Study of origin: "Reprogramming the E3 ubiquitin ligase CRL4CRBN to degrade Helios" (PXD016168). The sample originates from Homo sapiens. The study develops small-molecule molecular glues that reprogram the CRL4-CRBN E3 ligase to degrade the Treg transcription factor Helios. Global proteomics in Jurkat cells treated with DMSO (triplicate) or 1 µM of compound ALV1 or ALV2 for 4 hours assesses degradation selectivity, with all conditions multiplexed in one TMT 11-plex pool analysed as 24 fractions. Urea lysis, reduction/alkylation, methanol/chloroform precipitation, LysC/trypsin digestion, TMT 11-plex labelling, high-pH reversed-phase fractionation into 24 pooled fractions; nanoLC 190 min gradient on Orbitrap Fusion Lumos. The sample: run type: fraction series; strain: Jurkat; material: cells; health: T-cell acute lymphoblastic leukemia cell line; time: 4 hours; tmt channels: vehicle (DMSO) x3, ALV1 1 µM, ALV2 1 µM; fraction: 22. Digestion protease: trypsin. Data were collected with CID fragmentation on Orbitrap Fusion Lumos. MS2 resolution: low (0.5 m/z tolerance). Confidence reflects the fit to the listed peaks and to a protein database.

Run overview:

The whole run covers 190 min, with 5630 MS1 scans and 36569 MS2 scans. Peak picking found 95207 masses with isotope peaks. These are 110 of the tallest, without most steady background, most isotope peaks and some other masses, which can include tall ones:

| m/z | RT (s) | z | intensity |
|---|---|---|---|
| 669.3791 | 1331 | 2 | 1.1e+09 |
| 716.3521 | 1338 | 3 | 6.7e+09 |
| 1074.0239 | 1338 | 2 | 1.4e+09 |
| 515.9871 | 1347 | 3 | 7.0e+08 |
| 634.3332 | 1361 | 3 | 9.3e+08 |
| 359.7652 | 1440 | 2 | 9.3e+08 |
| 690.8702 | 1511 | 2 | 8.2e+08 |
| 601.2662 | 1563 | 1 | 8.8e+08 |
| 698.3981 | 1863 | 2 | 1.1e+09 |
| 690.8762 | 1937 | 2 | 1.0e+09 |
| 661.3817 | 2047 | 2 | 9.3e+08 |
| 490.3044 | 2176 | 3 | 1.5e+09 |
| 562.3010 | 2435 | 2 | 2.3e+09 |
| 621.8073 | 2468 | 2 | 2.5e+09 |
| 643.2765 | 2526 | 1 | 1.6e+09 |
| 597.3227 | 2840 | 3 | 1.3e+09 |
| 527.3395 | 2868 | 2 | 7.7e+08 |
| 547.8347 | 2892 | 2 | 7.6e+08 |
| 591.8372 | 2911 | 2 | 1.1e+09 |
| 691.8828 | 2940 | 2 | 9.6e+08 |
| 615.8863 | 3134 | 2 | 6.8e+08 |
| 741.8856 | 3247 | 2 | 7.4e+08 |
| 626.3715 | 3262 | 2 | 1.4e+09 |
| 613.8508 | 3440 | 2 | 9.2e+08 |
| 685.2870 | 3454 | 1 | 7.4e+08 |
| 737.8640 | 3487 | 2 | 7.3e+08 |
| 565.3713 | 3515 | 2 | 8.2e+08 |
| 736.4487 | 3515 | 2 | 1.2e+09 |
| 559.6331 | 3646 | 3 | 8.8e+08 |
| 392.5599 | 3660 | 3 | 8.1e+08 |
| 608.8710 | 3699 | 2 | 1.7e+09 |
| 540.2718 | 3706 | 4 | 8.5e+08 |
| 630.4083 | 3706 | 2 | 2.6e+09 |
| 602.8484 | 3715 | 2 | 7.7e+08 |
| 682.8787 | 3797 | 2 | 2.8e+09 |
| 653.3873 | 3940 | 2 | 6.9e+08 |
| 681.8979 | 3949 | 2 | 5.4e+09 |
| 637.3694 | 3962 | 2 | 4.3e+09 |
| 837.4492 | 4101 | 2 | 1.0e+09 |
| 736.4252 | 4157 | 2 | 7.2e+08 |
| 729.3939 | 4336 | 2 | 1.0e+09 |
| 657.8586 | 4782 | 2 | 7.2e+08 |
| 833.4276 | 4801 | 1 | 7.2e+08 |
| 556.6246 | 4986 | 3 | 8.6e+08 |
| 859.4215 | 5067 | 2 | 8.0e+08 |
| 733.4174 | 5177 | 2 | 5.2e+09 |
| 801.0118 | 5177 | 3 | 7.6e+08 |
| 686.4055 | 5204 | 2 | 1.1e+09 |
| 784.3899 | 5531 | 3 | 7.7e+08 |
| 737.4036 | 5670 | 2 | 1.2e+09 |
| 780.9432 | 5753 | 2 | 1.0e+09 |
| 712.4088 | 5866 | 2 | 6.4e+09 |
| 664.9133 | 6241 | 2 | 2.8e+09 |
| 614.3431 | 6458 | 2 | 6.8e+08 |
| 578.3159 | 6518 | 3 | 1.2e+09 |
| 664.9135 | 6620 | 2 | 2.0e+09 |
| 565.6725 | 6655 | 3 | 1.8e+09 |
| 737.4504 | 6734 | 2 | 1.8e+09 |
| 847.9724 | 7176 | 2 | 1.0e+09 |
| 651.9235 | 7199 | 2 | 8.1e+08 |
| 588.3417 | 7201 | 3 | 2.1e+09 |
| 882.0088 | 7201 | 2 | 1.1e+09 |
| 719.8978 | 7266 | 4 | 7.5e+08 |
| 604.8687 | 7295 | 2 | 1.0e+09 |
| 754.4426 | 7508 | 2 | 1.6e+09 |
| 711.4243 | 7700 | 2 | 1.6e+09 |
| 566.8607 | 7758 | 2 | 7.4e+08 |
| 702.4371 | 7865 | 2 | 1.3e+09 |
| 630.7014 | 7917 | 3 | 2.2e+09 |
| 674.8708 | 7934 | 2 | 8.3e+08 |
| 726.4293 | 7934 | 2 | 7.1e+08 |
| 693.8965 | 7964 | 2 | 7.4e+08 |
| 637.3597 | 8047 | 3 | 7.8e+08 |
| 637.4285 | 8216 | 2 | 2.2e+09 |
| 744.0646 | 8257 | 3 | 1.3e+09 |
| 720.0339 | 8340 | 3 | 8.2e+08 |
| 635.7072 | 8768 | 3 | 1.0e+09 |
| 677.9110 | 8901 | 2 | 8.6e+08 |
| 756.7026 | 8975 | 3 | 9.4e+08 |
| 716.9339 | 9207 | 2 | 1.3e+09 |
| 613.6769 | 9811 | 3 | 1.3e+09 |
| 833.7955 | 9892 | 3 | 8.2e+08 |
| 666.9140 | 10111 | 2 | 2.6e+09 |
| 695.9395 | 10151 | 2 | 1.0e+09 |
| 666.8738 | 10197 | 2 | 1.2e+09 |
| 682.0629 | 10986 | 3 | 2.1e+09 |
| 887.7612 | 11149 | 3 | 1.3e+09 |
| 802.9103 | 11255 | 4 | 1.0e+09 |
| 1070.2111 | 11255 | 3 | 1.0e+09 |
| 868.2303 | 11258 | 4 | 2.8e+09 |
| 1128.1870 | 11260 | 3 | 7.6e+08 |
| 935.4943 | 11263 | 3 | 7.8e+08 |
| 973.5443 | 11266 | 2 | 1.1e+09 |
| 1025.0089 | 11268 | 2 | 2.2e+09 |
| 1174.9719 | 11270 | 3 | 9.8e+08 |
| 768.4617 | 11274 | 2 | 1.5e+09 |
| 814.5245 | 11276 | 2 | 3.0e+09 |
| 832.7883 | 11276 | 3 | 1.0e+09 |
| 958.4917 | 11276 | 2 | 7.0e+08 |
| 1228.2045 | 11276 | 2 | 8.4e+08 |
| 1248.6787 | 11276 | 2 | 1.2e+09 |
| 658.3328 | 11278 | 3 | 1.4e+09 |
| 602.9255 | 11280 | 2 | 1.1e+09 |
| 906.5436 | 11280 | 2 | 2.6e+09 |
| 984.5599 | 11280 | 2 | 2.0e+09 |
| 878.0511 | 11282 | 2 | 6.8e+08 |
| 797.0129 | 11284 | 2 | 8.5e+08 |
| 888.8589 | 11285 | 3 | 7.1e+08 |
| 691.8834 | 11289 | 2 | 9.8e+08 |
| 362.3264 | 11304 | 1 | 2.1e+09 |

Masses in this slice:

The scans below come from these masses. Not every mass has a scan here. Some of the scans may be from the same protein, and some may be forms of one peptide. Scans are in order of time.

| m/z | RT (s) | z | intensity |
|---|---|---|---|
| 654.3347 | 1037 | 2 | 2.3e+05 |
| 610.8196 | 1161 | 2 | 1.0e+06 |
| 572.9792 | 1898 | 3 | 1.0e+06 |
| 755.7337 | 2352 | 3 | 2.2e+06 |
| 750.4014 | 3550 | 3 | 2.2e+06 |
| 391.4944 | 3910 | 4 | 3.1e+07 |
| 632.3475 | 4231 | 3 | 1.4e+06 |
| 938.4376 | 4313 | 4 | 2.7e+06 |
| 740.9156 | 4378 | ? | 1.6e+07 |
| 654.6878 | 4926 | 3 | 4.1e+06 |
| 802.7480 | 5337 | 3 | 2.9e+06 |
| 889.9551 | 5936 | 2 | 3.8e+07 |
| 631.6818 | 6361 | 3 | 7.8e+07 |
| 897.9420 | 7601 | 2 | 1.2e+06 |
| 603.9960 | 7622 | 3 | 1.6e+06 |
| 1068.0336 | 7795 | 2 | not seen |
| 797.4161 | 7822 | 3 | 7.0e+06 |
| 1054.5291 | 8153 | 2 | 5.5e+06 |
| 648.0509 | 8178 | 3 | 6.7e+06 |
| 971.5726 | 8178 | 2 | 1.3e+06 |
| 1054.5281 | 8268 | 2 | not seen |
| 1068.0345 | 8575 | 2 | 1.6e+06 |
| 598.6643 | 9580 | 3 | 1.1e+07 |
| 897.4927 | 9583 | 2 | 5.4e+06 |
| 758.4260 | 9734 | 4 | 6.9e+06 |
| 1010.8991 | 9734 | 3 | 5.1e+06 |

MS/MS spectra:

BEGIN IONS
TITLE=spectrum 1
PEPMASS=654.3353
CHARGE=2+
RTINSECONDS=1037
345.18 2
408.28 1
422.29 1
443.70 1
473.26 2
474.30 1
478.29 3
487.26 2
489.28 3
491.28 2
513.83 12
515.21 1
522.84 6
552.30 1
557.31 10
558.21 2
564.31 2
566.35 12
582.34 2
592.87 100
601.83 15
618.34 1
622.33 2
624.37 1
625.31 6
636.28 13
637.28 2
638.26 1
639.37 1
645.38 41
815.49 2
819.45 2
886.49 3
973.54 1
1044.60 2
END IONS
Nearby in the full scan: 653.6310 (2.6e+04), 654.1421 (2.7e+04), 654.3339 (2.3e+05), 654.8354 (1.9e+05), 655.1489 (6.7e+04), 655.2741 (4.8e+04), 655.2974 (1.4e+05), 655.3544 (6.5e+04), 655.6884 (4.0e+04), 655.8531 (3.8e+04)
Interpretation: [TMT6plex]-STAPSAAASASAS (95%)
Protein: Transcription intermediary factor 1-beta (TRIM28, Q13263)
Ions assigned: precursor-H2O^2 = 645.38, b8 = 886.49, b3 = 489.28, b10 = 1044.60, y10 = 819.45, b7 = 815.49

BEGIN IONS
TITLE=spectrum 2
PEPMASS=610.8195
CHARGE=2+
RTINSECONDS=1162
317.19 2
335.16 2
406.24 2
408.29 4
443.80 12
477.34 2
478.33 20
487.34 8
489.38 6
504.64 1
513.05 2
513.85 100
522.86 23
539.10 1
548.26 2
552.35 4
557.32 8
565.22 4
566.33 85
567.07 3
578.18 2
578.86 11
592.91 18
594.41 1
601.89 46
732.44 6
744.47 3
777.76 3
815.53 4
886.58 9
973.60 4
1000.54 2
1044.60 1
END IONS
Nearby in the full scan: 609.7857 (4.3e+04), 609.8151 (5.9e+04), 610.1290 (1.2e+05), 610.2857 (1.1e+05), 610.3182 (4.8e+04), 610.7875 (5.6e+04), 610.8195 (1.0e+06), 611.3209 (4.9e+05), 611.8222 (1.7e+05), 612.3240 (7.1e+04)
Against scan 1, this peptide measures about 87.03 Da lighter. Recurring here: that scan's b3, b7, b8 and b10. Moved by the same mass: that scan's y10 to 732.44 (y9 here).
Interpretation: [TMT6plex]-STAPSAAASASA (99%)
Protein: Transcription intermediary factor 1-beta (TRIM28, Q13263)
Ions assigned: precursor-H2O^2 = 601.89, b8 = 886.58, b3 = 489.38, y9 = 732.44, b9 = 973.60, b7 = 815.53, b6 = 744.47, y5 = 406.24, b10 = 1044.60

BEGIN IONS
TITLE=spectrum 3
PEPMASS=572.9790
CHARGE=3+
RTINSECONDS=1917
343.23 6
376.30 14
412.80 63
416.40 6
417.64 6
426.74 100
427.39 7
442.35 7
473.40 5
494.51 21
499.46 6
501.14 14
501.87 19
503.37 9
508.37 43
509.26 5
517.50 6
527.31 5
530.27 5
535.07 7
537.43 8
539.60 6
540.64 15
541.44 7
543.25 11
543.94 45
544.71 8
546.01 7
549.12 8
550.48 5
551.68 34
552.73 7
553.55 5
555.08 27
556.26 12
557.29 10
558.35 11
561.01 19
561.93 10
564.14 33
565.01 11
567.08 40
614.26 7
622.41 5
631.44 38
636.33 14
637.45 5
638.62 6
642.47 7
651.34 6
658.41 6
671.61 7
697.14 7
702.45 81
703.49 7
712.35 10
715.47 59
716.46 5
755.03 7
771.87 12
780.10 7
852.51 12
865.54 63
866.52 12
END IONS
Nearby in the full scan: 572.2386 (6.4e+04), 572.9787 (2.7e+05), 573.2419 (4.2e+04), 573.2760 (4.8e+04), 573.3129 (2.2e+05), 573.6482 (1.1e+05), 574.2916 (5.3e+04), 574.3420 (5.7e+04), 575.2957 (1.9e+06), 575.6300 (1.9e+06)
Interpretation: [TMT6plex]-LVESGHYASQQIR (99%)
Protein: Triple functional domain protein (TRIO, O75962)
Ions assigned: b6^2 = 426.74, y6 = 702.45, y7 = 865.54, b5 or b11^2 = 715.47, b8^2 = 543.94, b7^2 = 508.37, precursor-H2O^3 = 567.08, y5 = 631.44, y8^2 = 501.87, y7 13C = 866.52, b6 = 852.51, b12^2 = 771.87, y6 13C = 703.49, b2 = 442.35, y3 = 416.40, b4 = 658.41, b10^2 = 651.34, y9^2 = 530.27, y4-NH3 = 527.31

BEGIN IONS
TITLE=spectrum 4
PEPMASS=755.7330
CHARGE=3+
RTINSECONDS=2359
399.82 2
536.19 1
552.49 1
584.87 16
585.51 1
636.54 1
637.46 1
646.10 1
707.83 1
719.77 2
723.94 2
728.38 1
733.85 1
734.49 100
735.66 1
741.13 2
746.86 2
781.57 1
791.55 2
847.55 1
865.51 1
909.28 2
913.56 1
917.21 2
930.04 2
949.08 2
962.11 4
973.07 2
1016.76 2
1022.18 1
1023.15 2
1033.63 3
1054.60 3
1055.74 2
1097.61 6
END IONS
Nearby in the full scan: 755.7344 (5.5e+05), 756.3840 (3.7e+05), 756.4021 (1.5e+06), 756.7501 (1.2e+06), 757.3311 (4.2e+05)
Interpretation: [TMT6plex]-IVAERPGTN[Deamidated]STGPAPM[Oxidation]APPR (80%); or another sequence or form (20%)
Protein: Transcription intermediary factor 1-beta (TRIM28, Q13263), if the peptide is right
Ions assigned: y15^2 = 734.49, b9^2 = 584.87, y11 = 1097.61, y19^2 = 962.11, b17^2 = 949.08, y9 = 909.28, b14^2 = 791.55

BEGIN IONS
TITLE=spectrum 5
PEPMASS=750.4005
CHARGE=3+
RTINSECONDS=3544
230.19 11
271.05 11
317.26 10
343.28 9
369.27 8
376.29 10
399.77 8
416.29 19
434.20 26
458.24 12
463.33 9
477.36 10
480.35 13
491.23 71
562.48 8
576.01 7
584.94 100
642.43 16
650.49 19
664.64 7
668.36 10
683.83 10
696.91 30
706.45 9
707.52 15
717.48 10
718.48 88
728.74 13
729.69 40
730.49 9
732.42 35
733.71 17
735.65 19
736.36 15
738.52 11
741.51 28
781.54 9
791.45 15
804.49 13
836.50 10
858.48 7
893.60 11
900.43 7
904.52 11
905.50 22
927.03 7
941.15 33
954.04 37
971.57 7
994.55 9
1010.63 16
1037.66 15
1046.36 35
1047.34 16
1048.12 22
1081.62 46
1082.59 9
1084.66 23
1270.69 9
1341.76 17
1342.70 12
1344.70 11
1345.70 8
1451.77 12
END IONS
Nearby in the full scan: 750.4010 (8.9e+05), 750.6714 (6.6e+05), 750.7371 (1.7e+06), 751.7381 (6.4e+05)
Interpretation: [TMT6plex]-IVAERPGTN[Deamidated]STGPAPMAPPR (90%)
Protein: Transcription intermediary factor 1-beta (TRIM28, Q13263)
Ions assigned: b9^2 = 584.94, y11 = 1081.62, y19^2 = 954.04, b17^2 = 941.15, b16^2 = 905.50, b4 = 642.43, b14^2 = 791.45, b12^2 = 707.52, y16^2 = 804.49, y15 = 1451.77, y9 = 893.60, y18^2 = 904.52, y6 = 668.36, y15-H2O^2 = 717.48, y8 = 836.50, b5-NH3 = 781.54, b1 = 343.28, y11 13C = 1082.59, y10 = 994.55, y3 = 369.27, b5^2 = 399.77, b9-H2O^2 = 576.01

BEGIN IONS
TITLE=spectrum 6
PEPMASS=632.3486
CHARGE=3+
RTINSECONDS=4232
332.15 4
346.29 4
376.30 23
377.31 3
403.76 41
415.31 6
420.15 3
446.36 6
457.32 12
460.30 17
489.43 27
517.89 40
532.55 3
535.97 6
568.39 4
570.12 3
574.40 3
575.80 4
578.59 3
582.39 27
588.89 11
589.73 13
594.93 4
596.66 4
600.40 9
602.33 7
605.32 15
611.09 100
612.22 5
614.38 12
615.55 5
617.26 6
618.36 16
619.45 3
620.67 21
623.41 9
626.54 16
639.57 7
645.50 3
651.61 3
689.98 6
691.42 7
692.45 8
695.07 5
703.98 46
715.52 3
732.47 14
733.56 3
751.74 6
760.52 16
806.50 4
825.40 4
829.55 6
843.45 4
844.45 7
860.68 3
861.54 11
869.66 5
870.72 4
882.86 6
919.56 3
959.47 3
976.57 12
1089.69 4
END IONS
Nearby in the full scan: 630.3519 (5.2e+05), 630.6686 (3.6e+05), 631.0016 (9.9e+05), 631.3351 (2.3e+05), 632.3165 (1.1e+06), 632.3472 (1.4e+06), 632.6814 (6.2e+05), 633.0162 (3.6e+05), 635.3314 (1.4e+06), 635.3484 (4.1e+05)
Interpretation: [TMT6plex]-NLPHDIDENELK[TMT6plex] (99%)
Protein: Ras GTPase-activating protein-binding protein 2 (G3BP2, Q9UN86)
Ions assigned: b10^2 = 703.98, b5^2 = 403.76, b7^2 = 517.89, y2 = 489.43, b8^2 = 582.39, y1 = 376.30, b6^2 = 460.30, y3 = 618.36, b11^2 = 760.52, precursor-H2O^3 = 626.54, y4 = 732.47, y6 = 976.57, b2 = 457.32, y5 = 861.54, y3-H2O = 600.40, b4 = 691.42, y5-NH3 = 844.45, y7 = 1089.69, b5 = 806.50, y5-H2O = 843.45, y4 13C = 733.56, y1 13C = 377.31, b6 = 919.56, y3 13C = 619.45

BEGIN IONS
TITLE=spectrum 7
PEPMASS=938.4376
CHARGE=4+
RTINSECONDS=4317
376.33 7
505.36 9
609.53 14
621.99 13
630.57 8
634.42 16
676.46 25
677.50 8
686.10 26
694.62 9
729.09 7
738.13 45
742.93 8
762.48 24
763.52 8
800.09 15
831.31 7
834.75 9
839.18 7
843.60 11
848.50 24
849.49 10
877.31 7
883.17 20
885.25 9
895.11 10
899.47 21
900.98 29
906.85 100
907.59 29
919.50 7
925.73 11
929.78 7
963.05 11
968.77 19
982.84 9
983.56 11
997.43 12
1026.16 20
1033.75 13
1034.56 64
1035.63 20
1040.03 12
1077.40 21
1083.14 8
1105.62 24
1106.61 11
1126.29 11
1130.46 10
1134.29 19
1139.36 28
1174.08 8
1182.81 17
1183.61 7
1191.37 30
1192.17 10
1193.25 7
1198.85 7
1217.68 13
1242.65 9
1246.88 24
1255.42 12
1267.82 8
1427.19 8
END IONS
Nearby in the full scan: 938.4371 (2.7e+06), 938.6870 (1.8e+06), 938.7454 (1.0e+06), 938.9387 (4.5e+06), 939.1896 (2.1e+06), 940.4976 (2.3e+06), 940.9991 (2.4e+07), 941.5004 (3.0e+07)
Interpretation: [TMT6plex]-AFLDGDADAHQNNSTSSNSDSGIGNFHQEEK[TMT6plex] (99%)
Protein: Regulator of G-protein signaling 12 (RGS12, O14924)
Ions assigned: y23^3 = 906.85, b8 = 1034.56, y11^2 = 738.13, y20^2 = 1191.37, b20^2 = 1139.36, b11^2 = 686.10, b4 = 676.46, y4 = 762.48, b6 = 848.50, b9 = 1105.62, y5 = 899.47, b8 13C = 1035.63, y27^3 = 1026.16, y25^3 = 968.77, y19^2 = 1134.29, b21^2 = 1182.81, y3 = 634.42, b13^2 = 800.09, y8^2 = 609.53, b10^2 = 621.99, y8 = 1217.68, y17^2 = 1033.75, y21^2 = 1255.42, b27^3 = 997.43, b14^2 = 843.60, b9 13C = 1106.61, b6 13C = 849.49, y10^2 = 694.62, b10 = 1242.65, y2 = 505.36, y4 13C = 763.52, b12^2 = 742.93, b23^2 = 1267.82, b4 13C = 677.50, b29^3 = 1083.14, y1 = 376.33, y13^2 = 839.18, b7 = 919.50

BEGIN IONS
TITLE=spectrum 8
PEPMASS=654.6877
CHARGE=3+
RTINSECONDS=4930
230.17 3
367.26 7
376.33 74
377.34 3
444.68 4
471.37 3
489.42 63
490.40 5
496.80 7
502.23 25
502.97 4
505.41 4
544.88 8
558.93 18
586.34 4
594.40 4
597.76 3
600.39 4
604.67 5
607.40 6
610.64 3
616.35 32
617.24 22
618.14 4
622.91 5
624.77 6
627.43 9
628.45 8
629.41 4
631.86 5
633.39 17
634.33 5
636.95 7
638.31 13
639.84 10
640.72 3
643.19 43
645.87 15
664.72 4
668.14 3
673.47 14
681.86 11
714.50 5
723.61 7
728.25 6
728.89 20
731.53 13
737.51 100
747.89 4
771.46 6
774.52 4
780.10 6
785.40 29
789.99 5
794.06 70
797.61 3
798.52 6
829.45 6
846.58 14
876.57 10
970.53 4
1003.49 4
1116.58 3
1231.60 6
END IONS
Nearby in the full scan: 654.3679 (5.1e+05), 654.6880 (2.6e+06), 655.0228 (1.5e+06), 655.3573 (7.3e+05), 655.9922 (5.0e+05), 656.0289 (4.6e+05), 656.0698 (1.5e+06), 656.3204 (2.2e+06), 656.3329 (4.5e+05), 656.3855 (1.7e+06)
Interpretation: [TMT6plex]-HPYFNDLDNQIK[TMT6plex] (99%)
Protein: Cyclin-dependent kinase 1 (CDK1, P06493)
Ions assigned: b10^2 = 737.51, y1 = 376.33, b11^2 = 794.06, y2 = 489.42, b8^2 = 616.35, b6^2 = 502.23, b7^2 = 558.93, b9^2 = 673.47, y5 = 846.58, y4 = 731.53, b3 = 627.43, b1 = 367.26, b8-H2O^2 = 607.40, y11^2 = 798.52, b8 = 1231.60, y4-NH3 = 714.50, y2 13C = 490.40, b4 = 774.52, b6 = 1003.49, y1 13C = 377.34, b7 = 1116.58

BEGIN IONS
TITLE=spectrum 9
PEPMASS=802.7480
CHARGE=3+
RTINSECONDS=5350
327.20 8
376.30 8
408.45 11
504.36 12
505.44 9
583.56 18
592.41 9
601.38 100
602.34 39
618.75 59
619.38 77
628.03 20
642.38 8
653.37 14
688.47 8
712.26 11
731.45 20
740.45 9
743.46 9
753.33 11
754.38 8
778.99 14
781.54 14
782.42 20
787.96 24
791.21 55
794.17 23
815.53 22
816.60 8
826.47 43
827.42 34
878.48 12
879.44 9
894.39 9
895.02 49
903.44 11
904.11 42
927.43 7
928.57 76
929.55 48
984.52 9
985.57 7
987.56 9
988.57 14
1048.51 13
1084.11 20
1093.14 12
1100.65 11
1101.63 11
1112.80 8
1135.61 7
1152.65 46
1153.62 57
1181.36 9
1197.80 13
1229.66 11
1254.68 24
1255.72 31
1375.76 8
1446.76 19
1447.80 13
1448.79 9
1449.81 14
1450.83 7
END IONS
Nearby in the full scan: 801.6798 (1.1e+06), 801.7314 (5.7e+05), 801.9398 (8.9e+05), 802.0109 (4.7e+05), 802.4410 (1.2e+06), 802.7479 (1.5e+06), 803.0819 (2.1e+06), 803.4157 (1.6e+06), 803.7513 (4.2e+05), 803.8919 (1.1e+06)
Interpretation: [TMT6plex]-GAAAAATGQPGTAPAGTPGAPPLAGM[Oxidation] (90%)
Protein: Transcription intermediary factor 1-beta (TRIM28, Q13263)
Ions assigned: y6 = 601.38, b9 = 928.57, b17^2 = 791.21, b9 13C = 929.55, y13 = 1152.65, y9 = 826.47, y6 13C = 602.34, b13 = 1254.68, b13^2 = 628.03, b16-H2O^2 = 731.45, y5 = 504.36, b20^2 = 903.44, b15^2 = 712.26, y11 = 984.52, b7 = 743.46, b12^2 = 592.41, b16^2 = 740.45, b6 = 642.38, y13-NH3 = 1135.61, y10 = 927.43, y11 13C = 985.57

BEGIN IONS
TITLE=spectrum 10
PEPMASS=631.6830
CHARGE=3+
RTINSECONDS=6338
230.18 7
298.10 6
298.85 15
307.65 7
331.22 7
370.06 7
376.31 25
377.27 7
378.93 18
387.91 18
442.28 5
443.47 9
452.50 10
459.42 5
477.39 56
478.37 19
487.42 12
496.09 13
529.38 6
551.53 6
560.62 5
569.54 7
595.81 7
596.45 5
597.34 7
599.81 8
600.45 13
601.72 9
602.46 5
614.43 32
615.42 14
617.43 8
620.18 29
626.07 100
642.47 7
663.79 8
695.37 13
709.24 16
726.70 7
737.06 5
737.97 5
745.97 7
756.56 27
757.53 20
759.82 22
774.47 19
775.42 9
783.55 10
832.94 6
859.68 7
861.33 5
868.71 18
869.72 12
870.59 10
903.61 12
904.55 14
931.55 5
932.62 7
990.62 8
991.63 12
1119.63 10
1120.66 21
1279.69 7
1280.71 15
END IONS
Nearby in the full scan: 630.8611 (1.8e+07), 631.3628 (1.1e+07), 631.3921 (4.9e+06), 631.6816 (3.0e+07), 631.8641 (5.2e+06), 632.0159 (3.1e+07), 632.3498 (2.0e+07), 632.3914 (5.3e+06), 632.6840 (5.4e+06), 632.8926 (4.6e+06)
Interpretation: [TMT6plex]-VLSLNFSEC[Carbamidomethyl]HTK[TMT6plex] (99%)
Protein: Ras GTPase-activating protein-binding protein 2 (G3BP2, Q9UN86)
Ions assigned: precursor-H2O^3 = 626.07, y2 = 477.39, y3 = 614.43, b5 = 756.56, y1 = 376.31, b11^2 = 759.82, y4 = 774.47, y2 13C = 478.37, b5^2 or y4-H2O^2 = 378.93, y4^2 = 387.91, b10^2 = 709.24, y3 13C = 615.42, b7^2 or y6^2 = 496.09, b6 = 903.61, b6^2 or y5^2 = 452.50, b8 = 1119.63, y4 13C = 775.42, b7 or y6 = 990.62, y8-H2O^2 = 617.43, y3^2 = 307.65, y7^2 = 569.54, y10^2 = 726.70, y3-NH3 = 597.34, b9 = 1279.69, b4 = 642.47, y1 13C = 377.27, b3 = 529.38, b8-H2O^2 = 551.53, b2 = 442.28, y3-H2O = 596.45, y2-H2O = 459.42

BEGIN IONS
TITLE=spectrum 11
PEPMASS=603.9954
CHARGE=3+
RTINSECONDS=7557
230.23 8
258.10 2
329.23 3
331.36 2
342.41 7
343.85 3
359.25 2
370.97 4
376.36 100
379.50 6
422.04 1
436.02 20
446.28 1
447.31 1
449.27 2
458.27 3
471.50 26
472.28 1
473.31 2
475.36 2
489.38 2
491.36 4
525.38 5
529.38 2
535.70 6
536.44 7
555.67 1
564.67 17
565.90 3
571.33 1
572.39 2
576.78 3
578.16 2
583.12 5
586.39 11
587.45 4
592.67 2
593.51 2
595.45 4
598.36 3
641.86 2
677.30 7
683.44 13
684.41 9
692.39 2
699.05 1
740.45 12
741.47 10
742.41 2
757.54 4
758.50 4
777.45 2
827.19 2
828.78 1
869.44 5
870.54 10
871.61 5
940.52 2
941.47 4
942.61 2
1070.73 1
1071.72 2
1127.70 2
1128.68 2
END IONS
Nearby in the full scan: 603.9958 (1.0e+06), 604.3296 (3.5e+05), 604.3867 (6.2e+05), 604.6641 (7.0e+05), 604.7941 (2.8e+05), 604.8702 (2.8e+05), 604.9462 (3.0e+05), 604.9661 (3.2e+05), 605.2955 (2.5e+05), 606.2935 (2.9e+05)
Interpretation: [TMT6plex]-PVLM[Oxidation]ALAEGPGAEGPR (99%)
Protein: Transcription intermediary factor 1-beta (TRIM28, Q13263)
Ions assigned: b9^2 = 564.67, y7 = 683.44, y8 = 740.45, y6 = 586.39, b6 = 870.54, y7^2 = 342.41, y9 = 869.44, b6 13C = 871.61, b5 = 757.54, y6 13C = 587.45, y8^2 = 370.97, y3 = 329.23, y4 = 458.27, y10 = 940.52, b9 = 1127.70, b8 = 1070.73

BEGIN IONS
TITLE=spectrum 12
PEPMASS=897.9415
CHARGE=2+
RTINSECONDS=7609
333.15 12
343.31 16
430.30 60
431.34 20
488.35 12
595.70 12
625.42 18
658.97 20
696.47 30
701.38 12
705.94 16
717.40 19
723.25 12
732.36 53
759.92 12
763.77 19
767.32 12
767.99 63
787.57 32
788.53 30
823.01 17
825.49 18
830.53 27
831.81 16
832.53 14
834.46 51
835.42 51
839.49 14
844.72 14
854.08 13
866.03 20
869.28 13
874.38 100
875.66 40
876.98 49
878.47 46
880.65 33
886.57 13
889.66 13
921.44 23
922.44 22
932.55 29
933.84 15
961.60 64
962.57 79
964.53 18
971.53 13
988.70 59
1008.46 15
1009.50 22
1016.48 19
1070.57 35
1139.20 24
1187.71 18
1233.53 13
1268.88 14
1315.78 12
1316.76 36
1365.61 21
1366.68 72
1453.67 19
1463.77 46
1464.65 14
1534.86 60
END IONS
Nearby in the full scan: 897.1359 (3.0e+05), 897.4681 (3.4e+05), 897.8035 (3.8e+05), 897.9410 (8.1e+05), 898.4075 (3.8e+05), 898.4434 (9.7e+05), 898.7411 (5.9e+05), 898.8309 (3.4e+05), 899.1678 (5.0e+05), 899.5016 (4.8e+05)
Interpretation: [TMT6plex]-LSPPYSSPQEFAQD (99%)
Protein: Transcription intermediary factor 1-beta (TRIM28, Q13263)
Ions assigned: b7 = 961.60, b2 = 430.30, y7 = 834.46, b5 = 787.57, y8 = 921.44, y12 = 1365.61, b2 13C = 431.34, b1 = 343.31, y9 = 1008.46, y3 = 333.15, b10 = 1315.78

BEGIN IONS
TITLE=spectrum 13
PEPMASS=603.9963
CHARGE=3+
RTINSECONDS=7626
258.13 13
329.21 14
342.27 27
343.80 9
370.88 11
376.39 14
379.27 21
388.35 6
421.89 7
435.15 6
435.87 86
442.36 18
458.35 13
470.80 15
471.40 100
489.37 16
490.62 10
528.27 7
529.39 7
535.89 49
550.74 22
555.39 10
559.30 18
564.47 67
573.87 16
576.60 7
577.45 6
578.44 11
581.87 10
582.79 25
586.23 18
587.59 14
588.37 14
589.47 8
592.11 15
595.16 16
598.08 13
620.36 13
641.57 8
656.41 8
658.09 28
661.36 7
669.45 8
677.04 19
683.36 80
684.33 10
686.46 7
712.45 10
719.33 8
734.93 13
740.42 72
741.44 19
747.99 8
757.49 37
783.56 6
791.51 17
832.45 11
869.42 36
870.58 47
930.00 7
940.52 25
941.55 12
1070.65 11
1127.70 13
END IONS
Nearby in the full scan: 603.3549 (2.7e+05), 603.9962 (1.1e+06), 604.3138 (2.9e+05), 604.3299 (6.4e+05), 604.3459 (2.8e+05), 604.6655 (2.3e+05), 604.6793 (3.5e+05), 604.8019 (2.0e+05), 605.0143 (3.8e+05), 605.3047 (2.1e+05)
The same precursor as scan 11. The peaks in common include scan 11's y4, y6, y7, y7^2, y8, y8^2, y9 and y10.
Interpretation: [TMT6plex]-PVLM[Oxidation]ALAEGPGAEGPR (98%)
Protein: Transcription intermediary factor 1-beta (TRIM28, Q13263)
Ions assigned: y7 = 683.36, y8 = 740.42, b9^2 = 564.47, b8^2 = 535.89, b6 = 870.58, b5 = 757.49, y9 = 869.42, y7^2 = 342.27, y10 = 940.52, b12^2 = 677.04, y6 = 586.23, y10^2 = 470.80, y3 = 329.21, precursor-H2O^3 = 598.08, b9 = 1127.70, y4 = 458.35, y8^2 = 370.88, b8 = 1070.65, y7 13C = 684.33, b9-H2O^2 = 555.39, b11^2 = 641.57, b4 = 686.46, y9^2 = 435.15

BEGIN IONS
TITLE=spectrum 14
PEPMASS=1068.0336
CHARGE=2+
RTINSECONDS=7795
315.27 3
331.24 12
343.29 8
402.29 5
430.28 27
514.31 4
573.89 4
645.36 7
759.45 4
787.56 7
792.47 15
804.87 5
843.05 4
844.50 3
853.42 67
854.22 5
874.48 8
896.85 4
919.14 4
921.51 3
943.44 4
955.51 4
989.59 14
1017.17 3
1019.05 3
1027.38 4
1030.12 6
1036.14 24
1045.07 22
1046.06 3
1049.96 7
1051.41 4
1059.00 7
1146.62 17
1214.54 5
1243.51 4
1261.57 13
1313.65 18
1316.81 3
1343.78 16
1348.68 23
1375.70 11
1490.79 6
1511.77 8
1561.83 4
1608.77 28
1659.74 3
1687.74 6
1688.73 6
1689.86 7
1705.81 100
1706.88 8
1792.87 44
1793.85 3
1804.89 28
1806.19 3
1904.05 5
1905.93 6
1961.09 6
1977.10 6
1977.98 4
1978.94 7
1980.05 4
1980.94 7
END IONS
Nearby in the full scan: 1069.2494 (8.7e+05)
Relative to scan 12, the neutral mass is about 340.18 Da heavier. The peaks in common include scan 12's b1, b2 and b5. Moved by the same mass: that scan's y8 to 1261.57 (y11 here), y9 to 1348.68 (y12 here), y12 to 1705.81 (y15 here).
Interpretation: [TMT6plex]-LSPPYSS[Formyl]PQEFAQDVGR (90%)
Protein: Transcription intermediary factor 1-beta (TRIM28, Q13263)
Ions assigned: y15 = 1705.81, y15^2 = 853.42, y16 = 1792.87, b14 = 1804.89, y14 = 1608.77, b2 = 430.28, y12 = 1348.68, y10 = 1146.62, b10 = 1343.78, y7 = 792.47, b7 = 989.59, y11 = 1261.57, y3 = 331.24, b1 = 343.29, y13 = 1511.77, y15 13C = 1706.88, b6 = 874.48, precursor-H2O^2 = 1059.00, y6 = 645.36, b5 = 787.56, b13 = 1689.86, b16 = 1961.09, y15-H2O = 1687.74, b11 = 1490.79, y14^2 = 804.87, a2 = 402.29, b9 = 1214.54, b15 = 1904.05, y10^2 = 573.89, b12 = 1561.83, a5 = 759.45, a1 = 315.27, y16 13C = 1793.85, y8 = 921.51, y15-H2O^2 = 844.50

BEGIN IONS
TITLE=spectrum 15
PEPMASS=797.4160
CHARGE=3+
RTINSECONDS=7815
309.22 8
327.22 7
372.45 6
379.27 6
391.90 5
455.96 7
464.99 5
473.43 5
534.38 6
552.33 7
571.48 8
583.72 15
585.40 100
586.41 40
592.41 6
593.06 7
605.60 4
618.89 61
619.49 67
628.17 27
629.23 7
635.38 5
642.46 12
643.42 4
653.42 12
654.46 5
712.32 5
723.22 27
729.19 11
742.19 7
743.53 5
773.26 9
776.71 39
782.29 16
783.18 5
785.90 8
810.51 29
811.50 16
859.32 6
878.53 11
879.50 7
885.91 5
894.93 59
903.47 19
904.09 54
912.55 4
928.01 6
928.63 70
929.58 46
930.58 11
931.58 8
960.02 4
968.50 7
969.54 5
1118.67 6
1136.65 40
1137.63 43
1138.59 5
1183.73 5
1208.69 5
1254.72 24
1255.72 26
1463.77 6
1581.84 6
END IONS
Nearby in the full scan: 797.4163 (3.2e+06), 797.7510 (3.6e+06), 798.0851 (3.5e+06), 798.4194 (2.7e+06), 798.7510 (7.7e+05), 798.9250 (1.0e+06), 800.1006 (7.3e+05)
Against scan 9, the neutral mass is about 16.00 Da lighter. Recurring here: scan 9's b6, b7, b9, b13, b13^2 and b20^2. Moved by the same mass: scan 9's y6 to 585.40, y9 to 810.51, y11 to 968.50, y13 to 1136.65.
Interpretation: [TMT6plex]-GAAAAATGQPGTAPAGTPGAPPLAGM (90%)
Protein: Transcription intermediary factor 1-beta (TRIM28, Q13263)
Ions assigned: y6 = 585.40, b9 = 928.63, b13-H2O^2 = 618.89, b9 13C = 929.58, y13 = 1136.65, y6 13C = 586.41, y9 = 810.51, b13^2 = 628.17, b13 = 1254.72, b20^2 = 903.47, y9 13C = 811.50, b6 = 642.46, b5 = 571.48, y11 = 968.50, y13-H2O = 1118.67, b12 = 1183.73, y11 13C = 969.54, b7 = 743.53, b6 13C = 643.42

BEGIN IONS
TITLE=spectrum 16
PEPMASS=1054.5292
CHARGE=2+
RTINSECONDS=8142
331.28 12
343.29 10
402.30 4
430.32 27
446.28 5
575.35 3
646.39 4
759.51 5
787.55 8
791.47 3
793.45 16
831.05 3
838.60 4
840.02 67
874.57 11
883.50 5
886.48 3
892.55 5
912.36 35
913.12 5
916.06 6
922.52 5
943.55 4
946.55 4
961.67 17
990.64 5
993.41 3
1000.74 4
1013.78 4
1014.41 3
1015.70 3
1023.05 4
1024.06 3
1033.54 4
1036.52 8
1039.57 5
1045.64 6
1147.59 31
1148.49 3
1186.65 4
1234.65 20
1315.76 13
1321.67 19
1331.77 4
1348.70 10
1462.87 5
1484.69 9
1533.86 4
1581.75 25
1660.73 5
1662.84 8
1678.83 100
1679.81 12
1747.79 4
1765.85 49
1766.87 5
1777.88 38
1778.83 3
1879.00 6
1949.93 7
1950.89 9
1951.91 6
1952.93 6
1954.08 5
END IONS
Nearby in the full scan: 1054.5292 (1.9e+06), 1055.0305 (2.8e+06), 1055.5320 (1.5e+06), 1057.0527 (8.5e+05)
Against scan 14, this peptide measures about 27.01 Da lighter. Shared peaks include that scan's b1, b2, b5, b6 and y3. Shifted by that mass: that scan's b13 to 1662.84, b14 to 1777.88, y11 to 1234.65, y12 to 1321.67, y13 to 1484.69.
Interpretation: [TMT6plex]-LSPPYSSPQEFAQ[Deamidated]DVGR (99%)
Protein: Transcription intermediary factor 1-beta (TRIM28, Q13263)
Ions assigned: y15 = 1678.83, y15^2 = 840.02, y16 = 1765.85, b14 = 1777.88, y10 = 1147.59, b2 = 430.32, y14 = 1581.75, y11 = 1234.65, y12 = 1321.67, b7 = 961.67, y7 = 793.45, b10 = 1315.76, y15 13C = 1679.81, y3 = 331.28, b6 = 874.57, b1 = 343.29, y13 = 1484.69, b13 = 1662.84, b5 = 787.55, precursor-H2O^2 = 1045.64, b11 = 1462.87, y16^2 = 883.50, y16 13C = 1766.87, a5 = 759.51, y4 = 446.28, y15-H2O = 1660.73, y8 = 922.52, y16-H2O = 1747.79, a2 = 402.30, y9-NH3 = 1033.54, b12 = 1533.86, y6 = 646.39, b9 = 1186.65, b7-H2O = 943.55, y15-H2O^2 = 831.05, y5 = 575.35, b14 13C = 1778.83, y10 13C = 1148.49, y14^2 = 791.47

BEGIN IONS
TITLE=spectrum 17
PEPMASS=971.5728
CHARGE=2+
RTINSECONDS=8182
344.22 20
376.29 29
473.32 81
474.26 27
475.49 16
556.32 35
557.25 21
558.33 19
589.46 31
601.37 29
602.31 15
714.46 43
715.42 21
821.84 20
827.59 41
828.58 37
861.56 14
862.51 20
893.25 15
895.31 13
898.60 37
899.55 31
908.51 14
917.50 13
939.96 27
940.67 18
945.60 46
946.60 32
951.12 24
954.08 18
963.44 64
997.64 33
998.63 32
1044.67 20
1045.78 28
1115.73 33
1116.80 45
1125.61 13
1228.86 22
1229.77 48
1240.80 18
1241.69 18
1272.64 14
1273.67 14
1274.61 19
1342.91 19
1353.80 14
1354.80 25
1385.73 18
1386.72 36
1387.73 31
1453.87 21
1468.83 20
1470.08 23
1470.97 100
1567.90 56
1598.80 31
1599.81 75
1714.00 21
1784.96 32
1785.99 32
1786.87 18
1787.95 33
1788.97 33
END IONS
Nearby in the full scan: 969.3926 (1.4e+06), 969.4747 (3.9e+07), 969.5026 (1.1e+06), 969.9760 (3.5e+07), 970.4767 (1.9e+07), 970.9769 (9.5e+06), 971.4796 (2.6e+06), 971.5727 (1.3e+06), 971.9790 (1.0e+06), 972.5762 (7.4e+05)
Interpretation: [TMT6plex]-AGDQILAVNEINVK[TMT6plex] (99%)
Protein: Regulator of G-protein signaling 12 (RGS12, O14924)
Ions assigned: b3 = 473.32, precursor-NH3^2 = 963.44, y6 = 945.60, b5 = 714.46, b6 = 827.59, b7 = 898.60, y8 = 1115.73, b8 = 997.64, y6 13C = 946.60, y3 = 589.46, b4 = 601.37, y1 = 376.29, b3 13C = 474.26, y11 = 1470.08, y9 = 1228.86, b5 13C = 715.42, y7 = 1044.67, y13^2 = 821.84, b10 = 1240.80, b4 13C = 602.31, b11 = 1353.80

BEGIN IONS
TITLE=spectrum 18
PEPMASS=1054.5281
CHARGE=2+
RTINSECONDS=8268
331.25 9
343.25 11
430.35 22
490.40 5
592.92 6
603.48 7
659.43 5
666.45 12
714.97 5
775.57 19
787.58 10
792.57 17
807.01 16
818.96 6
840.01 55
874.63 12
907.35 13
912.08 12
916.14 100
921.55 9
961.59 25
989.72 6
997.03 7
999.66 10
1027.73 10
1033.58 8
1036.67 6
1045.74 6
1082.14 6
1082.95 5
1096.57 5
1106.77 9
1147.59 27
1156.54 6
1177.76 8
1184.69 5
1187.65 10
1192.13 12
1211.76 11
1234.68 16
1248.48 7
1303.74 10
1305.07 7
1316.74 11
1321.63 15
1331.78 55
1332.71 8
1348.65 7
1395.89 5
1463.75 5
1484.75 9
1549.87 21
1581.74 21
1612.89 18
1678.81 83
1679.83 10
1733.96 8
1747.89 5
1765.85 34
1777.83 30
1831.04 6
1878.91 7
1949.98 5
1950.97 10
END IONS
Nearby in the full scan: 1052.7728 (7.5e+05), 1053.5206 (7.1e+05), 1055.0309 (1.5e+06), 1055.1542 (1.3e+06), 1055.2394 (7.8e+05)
Same precursor as scan 16, but 2 min later. A modification may sit on another residue here, which would move the fragments between the two sites. Shared peaks include that scan's y10, y11, y12, y13, y14, y15, y15^2 and y16.
Interpretation: [TMT6plex]-LSPPYSSPQ[Deamidated]EFAQDVGR (98%)
Protein: Transcription intermediary factor 1-beta (TRIM28, Q13263)
Ions assigned: y15 = 1678.81, y15^2 = 840.01, y16 = 1765.85, b14 = 1777.83, y10 = 1147.59, b7 = 961.59, b2 = 430.35, y14 = 1581.74, y7 = 792.57, y11 = 1234.68, y12 = 1321.63, b6 = 874.63, b10 = 1316.74, b1 = 343.25, y15 13C = 1679.83, b9 = 1187.65, y12-H2O = 1303.74, b5 = 787.58, y8 = 921.55, y13 = 1484.75, y3 = 331.25, y9-NH3 = 1033.58, precursor-H2O^2 = 1045.74, b11 = 1463.75, y16-H2O = 1747.89

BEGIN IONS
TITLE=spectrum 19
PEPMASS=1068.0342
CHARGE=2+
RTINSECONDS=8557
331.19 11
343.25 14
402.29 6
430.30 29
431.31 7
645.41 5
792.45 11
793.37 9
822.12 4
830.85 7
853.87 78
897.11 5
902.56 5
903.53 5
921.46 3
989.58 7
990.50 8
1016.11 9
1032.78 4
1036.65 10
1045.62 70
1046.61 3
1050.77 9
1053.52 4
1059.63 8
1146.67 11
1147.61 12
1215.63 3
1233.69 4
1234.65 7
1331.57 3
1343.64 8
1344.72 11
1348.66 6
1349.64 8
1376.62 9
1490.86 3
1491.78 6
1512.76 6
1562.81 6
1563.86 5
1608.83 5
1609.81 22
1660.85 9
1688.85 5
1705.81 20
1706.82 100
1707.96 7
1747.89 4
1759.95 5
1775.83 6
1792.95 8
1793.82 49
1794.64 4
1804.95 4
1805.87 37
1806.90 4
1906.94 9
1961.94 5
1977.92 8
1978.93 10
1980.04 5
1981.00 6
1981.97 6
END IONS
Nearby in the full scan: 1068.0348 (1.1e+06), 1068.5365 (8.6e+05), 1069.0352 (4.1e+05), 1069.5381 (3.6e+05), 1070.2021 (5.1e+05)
Same precursor as scan 14, but 13 min later. A modification may sit on another residue here, which would move the fragments between the two sites. Recurring here: that scan's y7, y8, y10, y12, y14, y15, y15^2 and y16.
Interpretation: [TMT6plex]-LSPPYS[Formyl]SPQEFAQDVGR (90%)
Protein: Transcription intermediary factor 1-beta (TRIM28, Q13263)
Ions assigned: y15^2 = 853.87, b2 = 430.30, y15 = 1705.81, b1 = 343.25, y10 = 1146.67, y3 = 331.19, y7 = 792.45, b10 = 1343.64, y16 = 1792.95, b7 = 989.58, b2 13C = 431.31, a2 = 402.29, y16-NH3 = 1775.83, y12 = 1348.66, y6 = 645.41, y14 = 1608.83, y15-NH3 = 1688.85, y8-H2O = 903.53, b6 = 902.56, y16^2 = 897.11, y11 = 1233.69, b14 = 1804.95, y11-H2O = 1215.63, y12-NH3 = 1331.57, b11 = 1490.86, y8 = 921.46

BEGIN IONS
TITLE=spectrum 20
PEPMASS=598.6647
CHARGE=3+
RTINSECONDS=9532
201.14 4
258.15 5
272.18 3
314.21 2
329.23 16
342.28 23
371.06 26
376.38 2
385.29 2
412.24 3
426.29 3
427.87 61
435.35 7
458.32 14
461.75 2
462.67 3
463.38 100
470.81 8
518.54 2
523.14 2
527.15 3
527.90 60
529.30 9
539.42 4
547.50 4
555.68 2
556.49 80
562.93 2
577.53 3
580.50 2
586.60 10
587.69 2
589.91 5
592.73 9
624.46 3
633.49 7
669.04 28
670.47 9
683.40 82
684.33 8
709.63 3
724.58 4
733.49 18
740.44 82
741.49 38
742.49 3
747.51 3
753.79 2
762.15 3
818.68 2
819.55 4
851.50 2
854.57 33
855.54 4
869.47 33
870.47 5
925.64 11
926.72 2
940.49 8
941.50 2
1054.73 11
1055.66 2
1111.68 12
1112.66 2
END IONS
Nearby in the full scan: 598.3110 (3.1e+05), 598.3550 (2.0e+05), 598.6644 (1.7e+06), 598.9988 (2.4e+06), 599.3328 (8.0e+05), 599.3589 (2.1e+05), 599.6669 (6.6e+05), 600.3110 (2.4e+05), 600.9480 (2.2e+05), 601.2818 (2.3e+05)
Compared with scan 11, this peptide measures about 15.99 Da lighter. The peaks in common include scan 11's y3, y4, y7, y7^2, y8, y8^2, y9 and y10. Moved by the same mass, divided by the ion's charge: scan 11's b6 to 854.57, b8 to 1054.73, b9 to 1111.68, b9^2 to 556.49.
Interpretation: [TMT6plex]-PVLMALAEGPGAEGPR (99%)
Protein: Transcription intermediary factor 1-beta (TRIM28, Q13263)
Ions assigned: b7^2 = 463.38, y8 = 740.44, y7 = 683.40, b9^2 = 556.49, b6^2 = 427.87, b6 = 854.57, y9 = 869.47, b12^2 = 669.04, y8^2 = 371.06, y7^2 = 342.28, b13^2 = 733.49, y3 = 329.23, y4 = 458.32, b9 = 1111.68, b7 = 925.64, b8 = 1054.73, y5 = 529.30, precursor-H2O^3 = 592.73, b4 = 670.47, y10 = 940.49, y10^2 = 470.81, y7 13C = 684.33, y9^2 = 435.35, b11^2 = 633.49, y9 13C = 870.47, b6 13C = 855.54, b9-H2O^2 = 547.50, b3 = 539.42, b11-H2O^2 = 624.46, b14^2 = 762.15, y2 = 272.18, y12^2 = 562.93, b9 13C = 1112.66, y10-H2O^2 = 461.75, b8 13C = 1055.66, b7 13C = 926.72, y10 13C = 941.50

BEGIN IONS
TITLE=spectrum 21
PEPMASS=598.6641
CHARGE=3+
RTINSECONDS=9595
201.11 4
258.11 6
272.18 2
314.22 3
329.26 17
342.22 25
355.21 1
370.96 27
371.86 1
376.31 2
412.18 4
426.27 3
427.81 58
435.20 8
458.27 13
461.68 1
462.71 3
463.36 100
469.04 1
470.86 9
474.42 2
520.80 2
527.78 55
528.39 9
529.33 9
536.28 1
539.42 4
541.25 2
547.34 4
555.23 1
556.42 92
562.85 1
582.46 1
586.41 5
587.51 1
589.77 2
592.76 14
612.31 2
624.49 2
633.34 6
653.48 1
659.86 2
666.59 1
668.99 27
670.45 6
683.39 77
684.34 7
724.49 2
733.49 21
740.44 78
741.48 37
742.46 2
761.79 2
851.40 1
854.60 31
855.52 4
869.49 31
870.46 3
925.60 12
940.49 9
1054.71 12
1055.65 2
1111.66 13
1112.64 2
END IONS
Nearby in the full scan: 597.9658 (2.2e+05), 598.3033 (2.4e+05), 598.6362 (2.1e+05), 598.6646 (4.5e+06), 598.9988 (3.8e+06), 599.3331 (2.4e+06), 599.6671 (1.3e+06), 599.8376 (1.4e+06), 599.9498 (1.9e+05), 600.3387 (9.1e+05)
The same precursor as scan 20. Shared peaks include that scan's y7, y7^2, y8, y8^2, y9, y9^2, y10 and y10^2.
Interpretation: [TMT6plex]-PVLMALAEGPGAEGPR (99%)
Protein: Transcription intermediary factor 1-beta (TRIM28, Q13263)
Ions assigned: b7^2 = 463.36, b9^2 = 556.42, y8 = 740.44, y7 = 683.39, b6^2 = 427.81, b6 = 854.60, y9 = 869.49, b12^2 = 668.99, y8^2 = 370.96, y7^2 = 342.22, b13^2 = 733.49, y3 = 329.26, precursor-H2O^3 = 592.76, y4 = 458.27, b9 = 1111.66, b8 = 1054.71, b7 = 925.60, y10^2 = 470.86, y10 = 940.49, y5 = 529.33, y9^2 = 435.20, y7 13C = 684.34, b11^2 = 633.34, b4 = 670.45, y6 = 586.41, b6 13C = 855.52, b9-H2O^2 = 547.34, b3 = 539.42, y9 13C = 870.46, b11-H2O^2 = 624.49, y2 = 272.18, b9 13C = 1112.64, b8 13C = 1055.65, y6 13C = 587.51

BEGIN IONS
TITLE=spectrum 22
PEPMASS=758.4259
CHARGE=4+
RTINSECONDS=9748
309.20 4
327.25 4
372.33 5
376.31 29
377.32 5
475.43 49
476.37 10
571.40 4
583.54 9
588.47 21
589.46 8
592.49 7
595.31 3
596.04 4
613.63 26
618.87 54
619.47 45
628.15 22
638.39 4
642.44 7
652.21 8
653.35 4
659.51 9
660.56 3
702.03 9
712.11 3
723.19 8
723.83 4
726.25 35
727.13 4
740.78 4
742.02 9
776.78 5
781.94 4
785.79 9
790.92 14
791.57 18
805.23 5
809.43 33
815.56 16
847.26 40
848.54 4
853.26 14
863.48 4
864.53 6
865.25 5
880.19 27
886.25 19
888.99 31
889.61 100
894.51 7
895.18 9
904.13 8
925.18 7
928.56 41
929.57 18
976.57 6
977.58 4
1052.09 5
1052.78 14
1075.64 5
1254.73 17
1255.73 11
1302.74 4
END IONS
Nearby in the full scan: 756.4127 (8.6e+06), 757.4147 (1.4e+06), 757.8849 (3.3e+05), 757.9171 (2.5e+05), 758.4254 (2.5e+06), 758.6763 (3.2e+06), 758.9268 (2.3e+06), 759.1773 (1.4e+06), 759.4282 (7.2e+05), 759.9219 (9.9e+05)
Compared with scan 9, the neutral mass is about 624.45 Da heavier. Recurring here: scan 9's b9, b13, b15^2 and b17^2.
Interpretation: [TMT6plex]-GAAAAATGQPGTAPAGTPGAPPLAGMAIVK[TMT6plex] (90%)
Protein: Transcription intermediary factor 1-beta (TRIM28, Q13263)
Ions assigned: y2 = 475.43, b9 = 928.56, y13^2 = 726.25, y17^2 = 888.99, y1 = 376.31, y17-H2O^2 = 880.19, y10^2 = 613.63, y3 = 588.47, b9 13C = 929.57, b13 = 1254.73, b17^2 = 790.92, b13 13C = 1255.73, y2 13C = 476.37, y4 = 659.51, y3 13C = 589.46, b20-H2O^2 = 894.51, y15^2 = 805.23, y1 13C = 377.32, y21^2 = 1052.09, b17-H2O^2 = 781.94, y4 13C = 660.56, b15^2 = 712.11

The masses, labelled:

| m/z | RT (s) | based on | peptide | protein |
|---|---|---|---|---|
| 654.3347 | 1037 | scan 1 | [TMT6plex]-STAPSAAASASAS | TRIM28 |
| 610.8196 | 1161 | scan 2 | [TMT6plex]-STAPSAAASASA | TRIM28 |
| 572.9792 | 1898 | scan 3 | [TMT6plex]-LVESGHYASQQIR | TRIO |
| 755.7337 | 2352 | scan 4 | [TMT6plex]-IVAERPGTN[Deamidated]STGPAPM[Oxidation]APPR (uncertain) | TRIM28, if the peptide is right |
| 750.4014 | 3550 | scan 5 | [TMT6plex]-IVAERPGTN[Deamidated]STGPAPMAPPR | TRIM28 |
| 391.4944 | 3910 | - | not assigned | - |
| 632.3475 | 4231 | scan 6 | [TMT6plex]-NLPHDIDENELK[TMT6plex] | G3BP2 |
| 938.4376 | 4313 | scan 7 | [TMT6plex]-AFLDGDADAHQNNSTSSNSDSGIGNFHQEEK[TMT6plex] | RGS12 |
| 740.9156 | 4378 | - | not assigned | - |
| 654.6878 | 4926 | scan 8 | [TMT6plex]-HPYFNDLDNQIK[TMT6plex] | CDK1 |
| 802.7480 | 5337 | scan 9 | [TMT6plex]-GAAAAATGQPGTAPAGTPGAPPLAGM[Oxidation] | TRIM28 |
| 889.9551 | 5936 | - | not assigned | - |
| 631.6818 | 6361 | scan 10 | [TMT6plex]-VLSLNFSEC[Carbamidomethyl]HTK[TMT6plex] | G3BP2 |
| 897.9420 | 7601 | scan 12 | [TMT6plex]-LSPPYSSPQEFAQD | TRIM28 |
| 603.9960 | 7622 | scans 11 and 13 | [TMT6plex]-PVLM[Oxidation]ALAEGPGAEGPR | TRIM28 |
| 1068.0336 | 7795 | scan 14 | [TMT6plex]-LSPPYSS[Formyl]PQEFAQDVGR | TRIM28 |
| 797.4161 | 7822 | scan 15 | [TMT6plex]-GAAAAATGQPGTAPAGTPGAPPLAGM | TRIM28 |
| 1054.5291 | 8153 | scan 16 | [TMT6plex]-LSPPYSSPQEFAQ[Deamidated]DVGR | TRIM28 |
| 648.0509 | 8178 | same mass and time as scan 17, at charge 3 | [TMT6plex]-AGDQILAVNEINVK[TMT6plex] | RGS12 |
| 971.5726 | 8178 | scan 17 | [TMT6plex]-AGDQILAVNEINVK[TMT6plex] | RGS12 |
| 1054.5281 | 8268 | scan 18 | [TMT6plex]-LSPPYSSPQ[Deamidated]EFAQDVGR | TRIM28 |
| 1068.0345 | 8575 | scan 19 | [TMT6plex]-LSPPYS[Formyl]SPQEFAQDVGR | TRIM28 |
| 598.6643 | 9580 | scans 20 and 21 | [TMT6plex]-PVLMALAEGPGAEGPR | TRIM28 |
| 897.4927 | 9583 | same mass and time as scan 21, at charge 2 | [TMT6plex]-PVLMALAEGPGAEGPR | TRIM28 |
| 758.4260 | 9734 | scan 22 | [TMT6plex]-GAAAAATGQPGTAPAGTPGAPPLAGMAIVK[TMT6plex] | TRIM28 |
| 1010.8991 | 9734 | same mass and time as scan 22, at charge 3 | [TMT6plex]-GAAAAATGQPGTAPAGTPGAPPLAGMAIVK[TMT6plex] | TRIM28 |

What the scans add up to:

- Scans 1, 2, 5, 9, 11, 12, 13, 14, 15, 16, 18, 19, 20, 21 and 22: 8 peptides of Transcription intermediary factor 1-beta (TRIM28, Q13263). These scans cover residues 33-45, 408-427, 525-554, 576-591 and 751-767 of its 835 residues. Scan 4 may belong here too.
- Scans 6 and 10: 2 peptides of Ras GTPase-activating protein-binding protein 2 (G3BP2, Q9UN86). These scans cover residues 65-76 and 337-348 of its 482 residues.
- Scans 7 and 17: 2 peptides of Regulator of G-protein signaling 12 (RGS12, O14924). These scans cover residues 60-73 and 404-434 of its 1447 residues.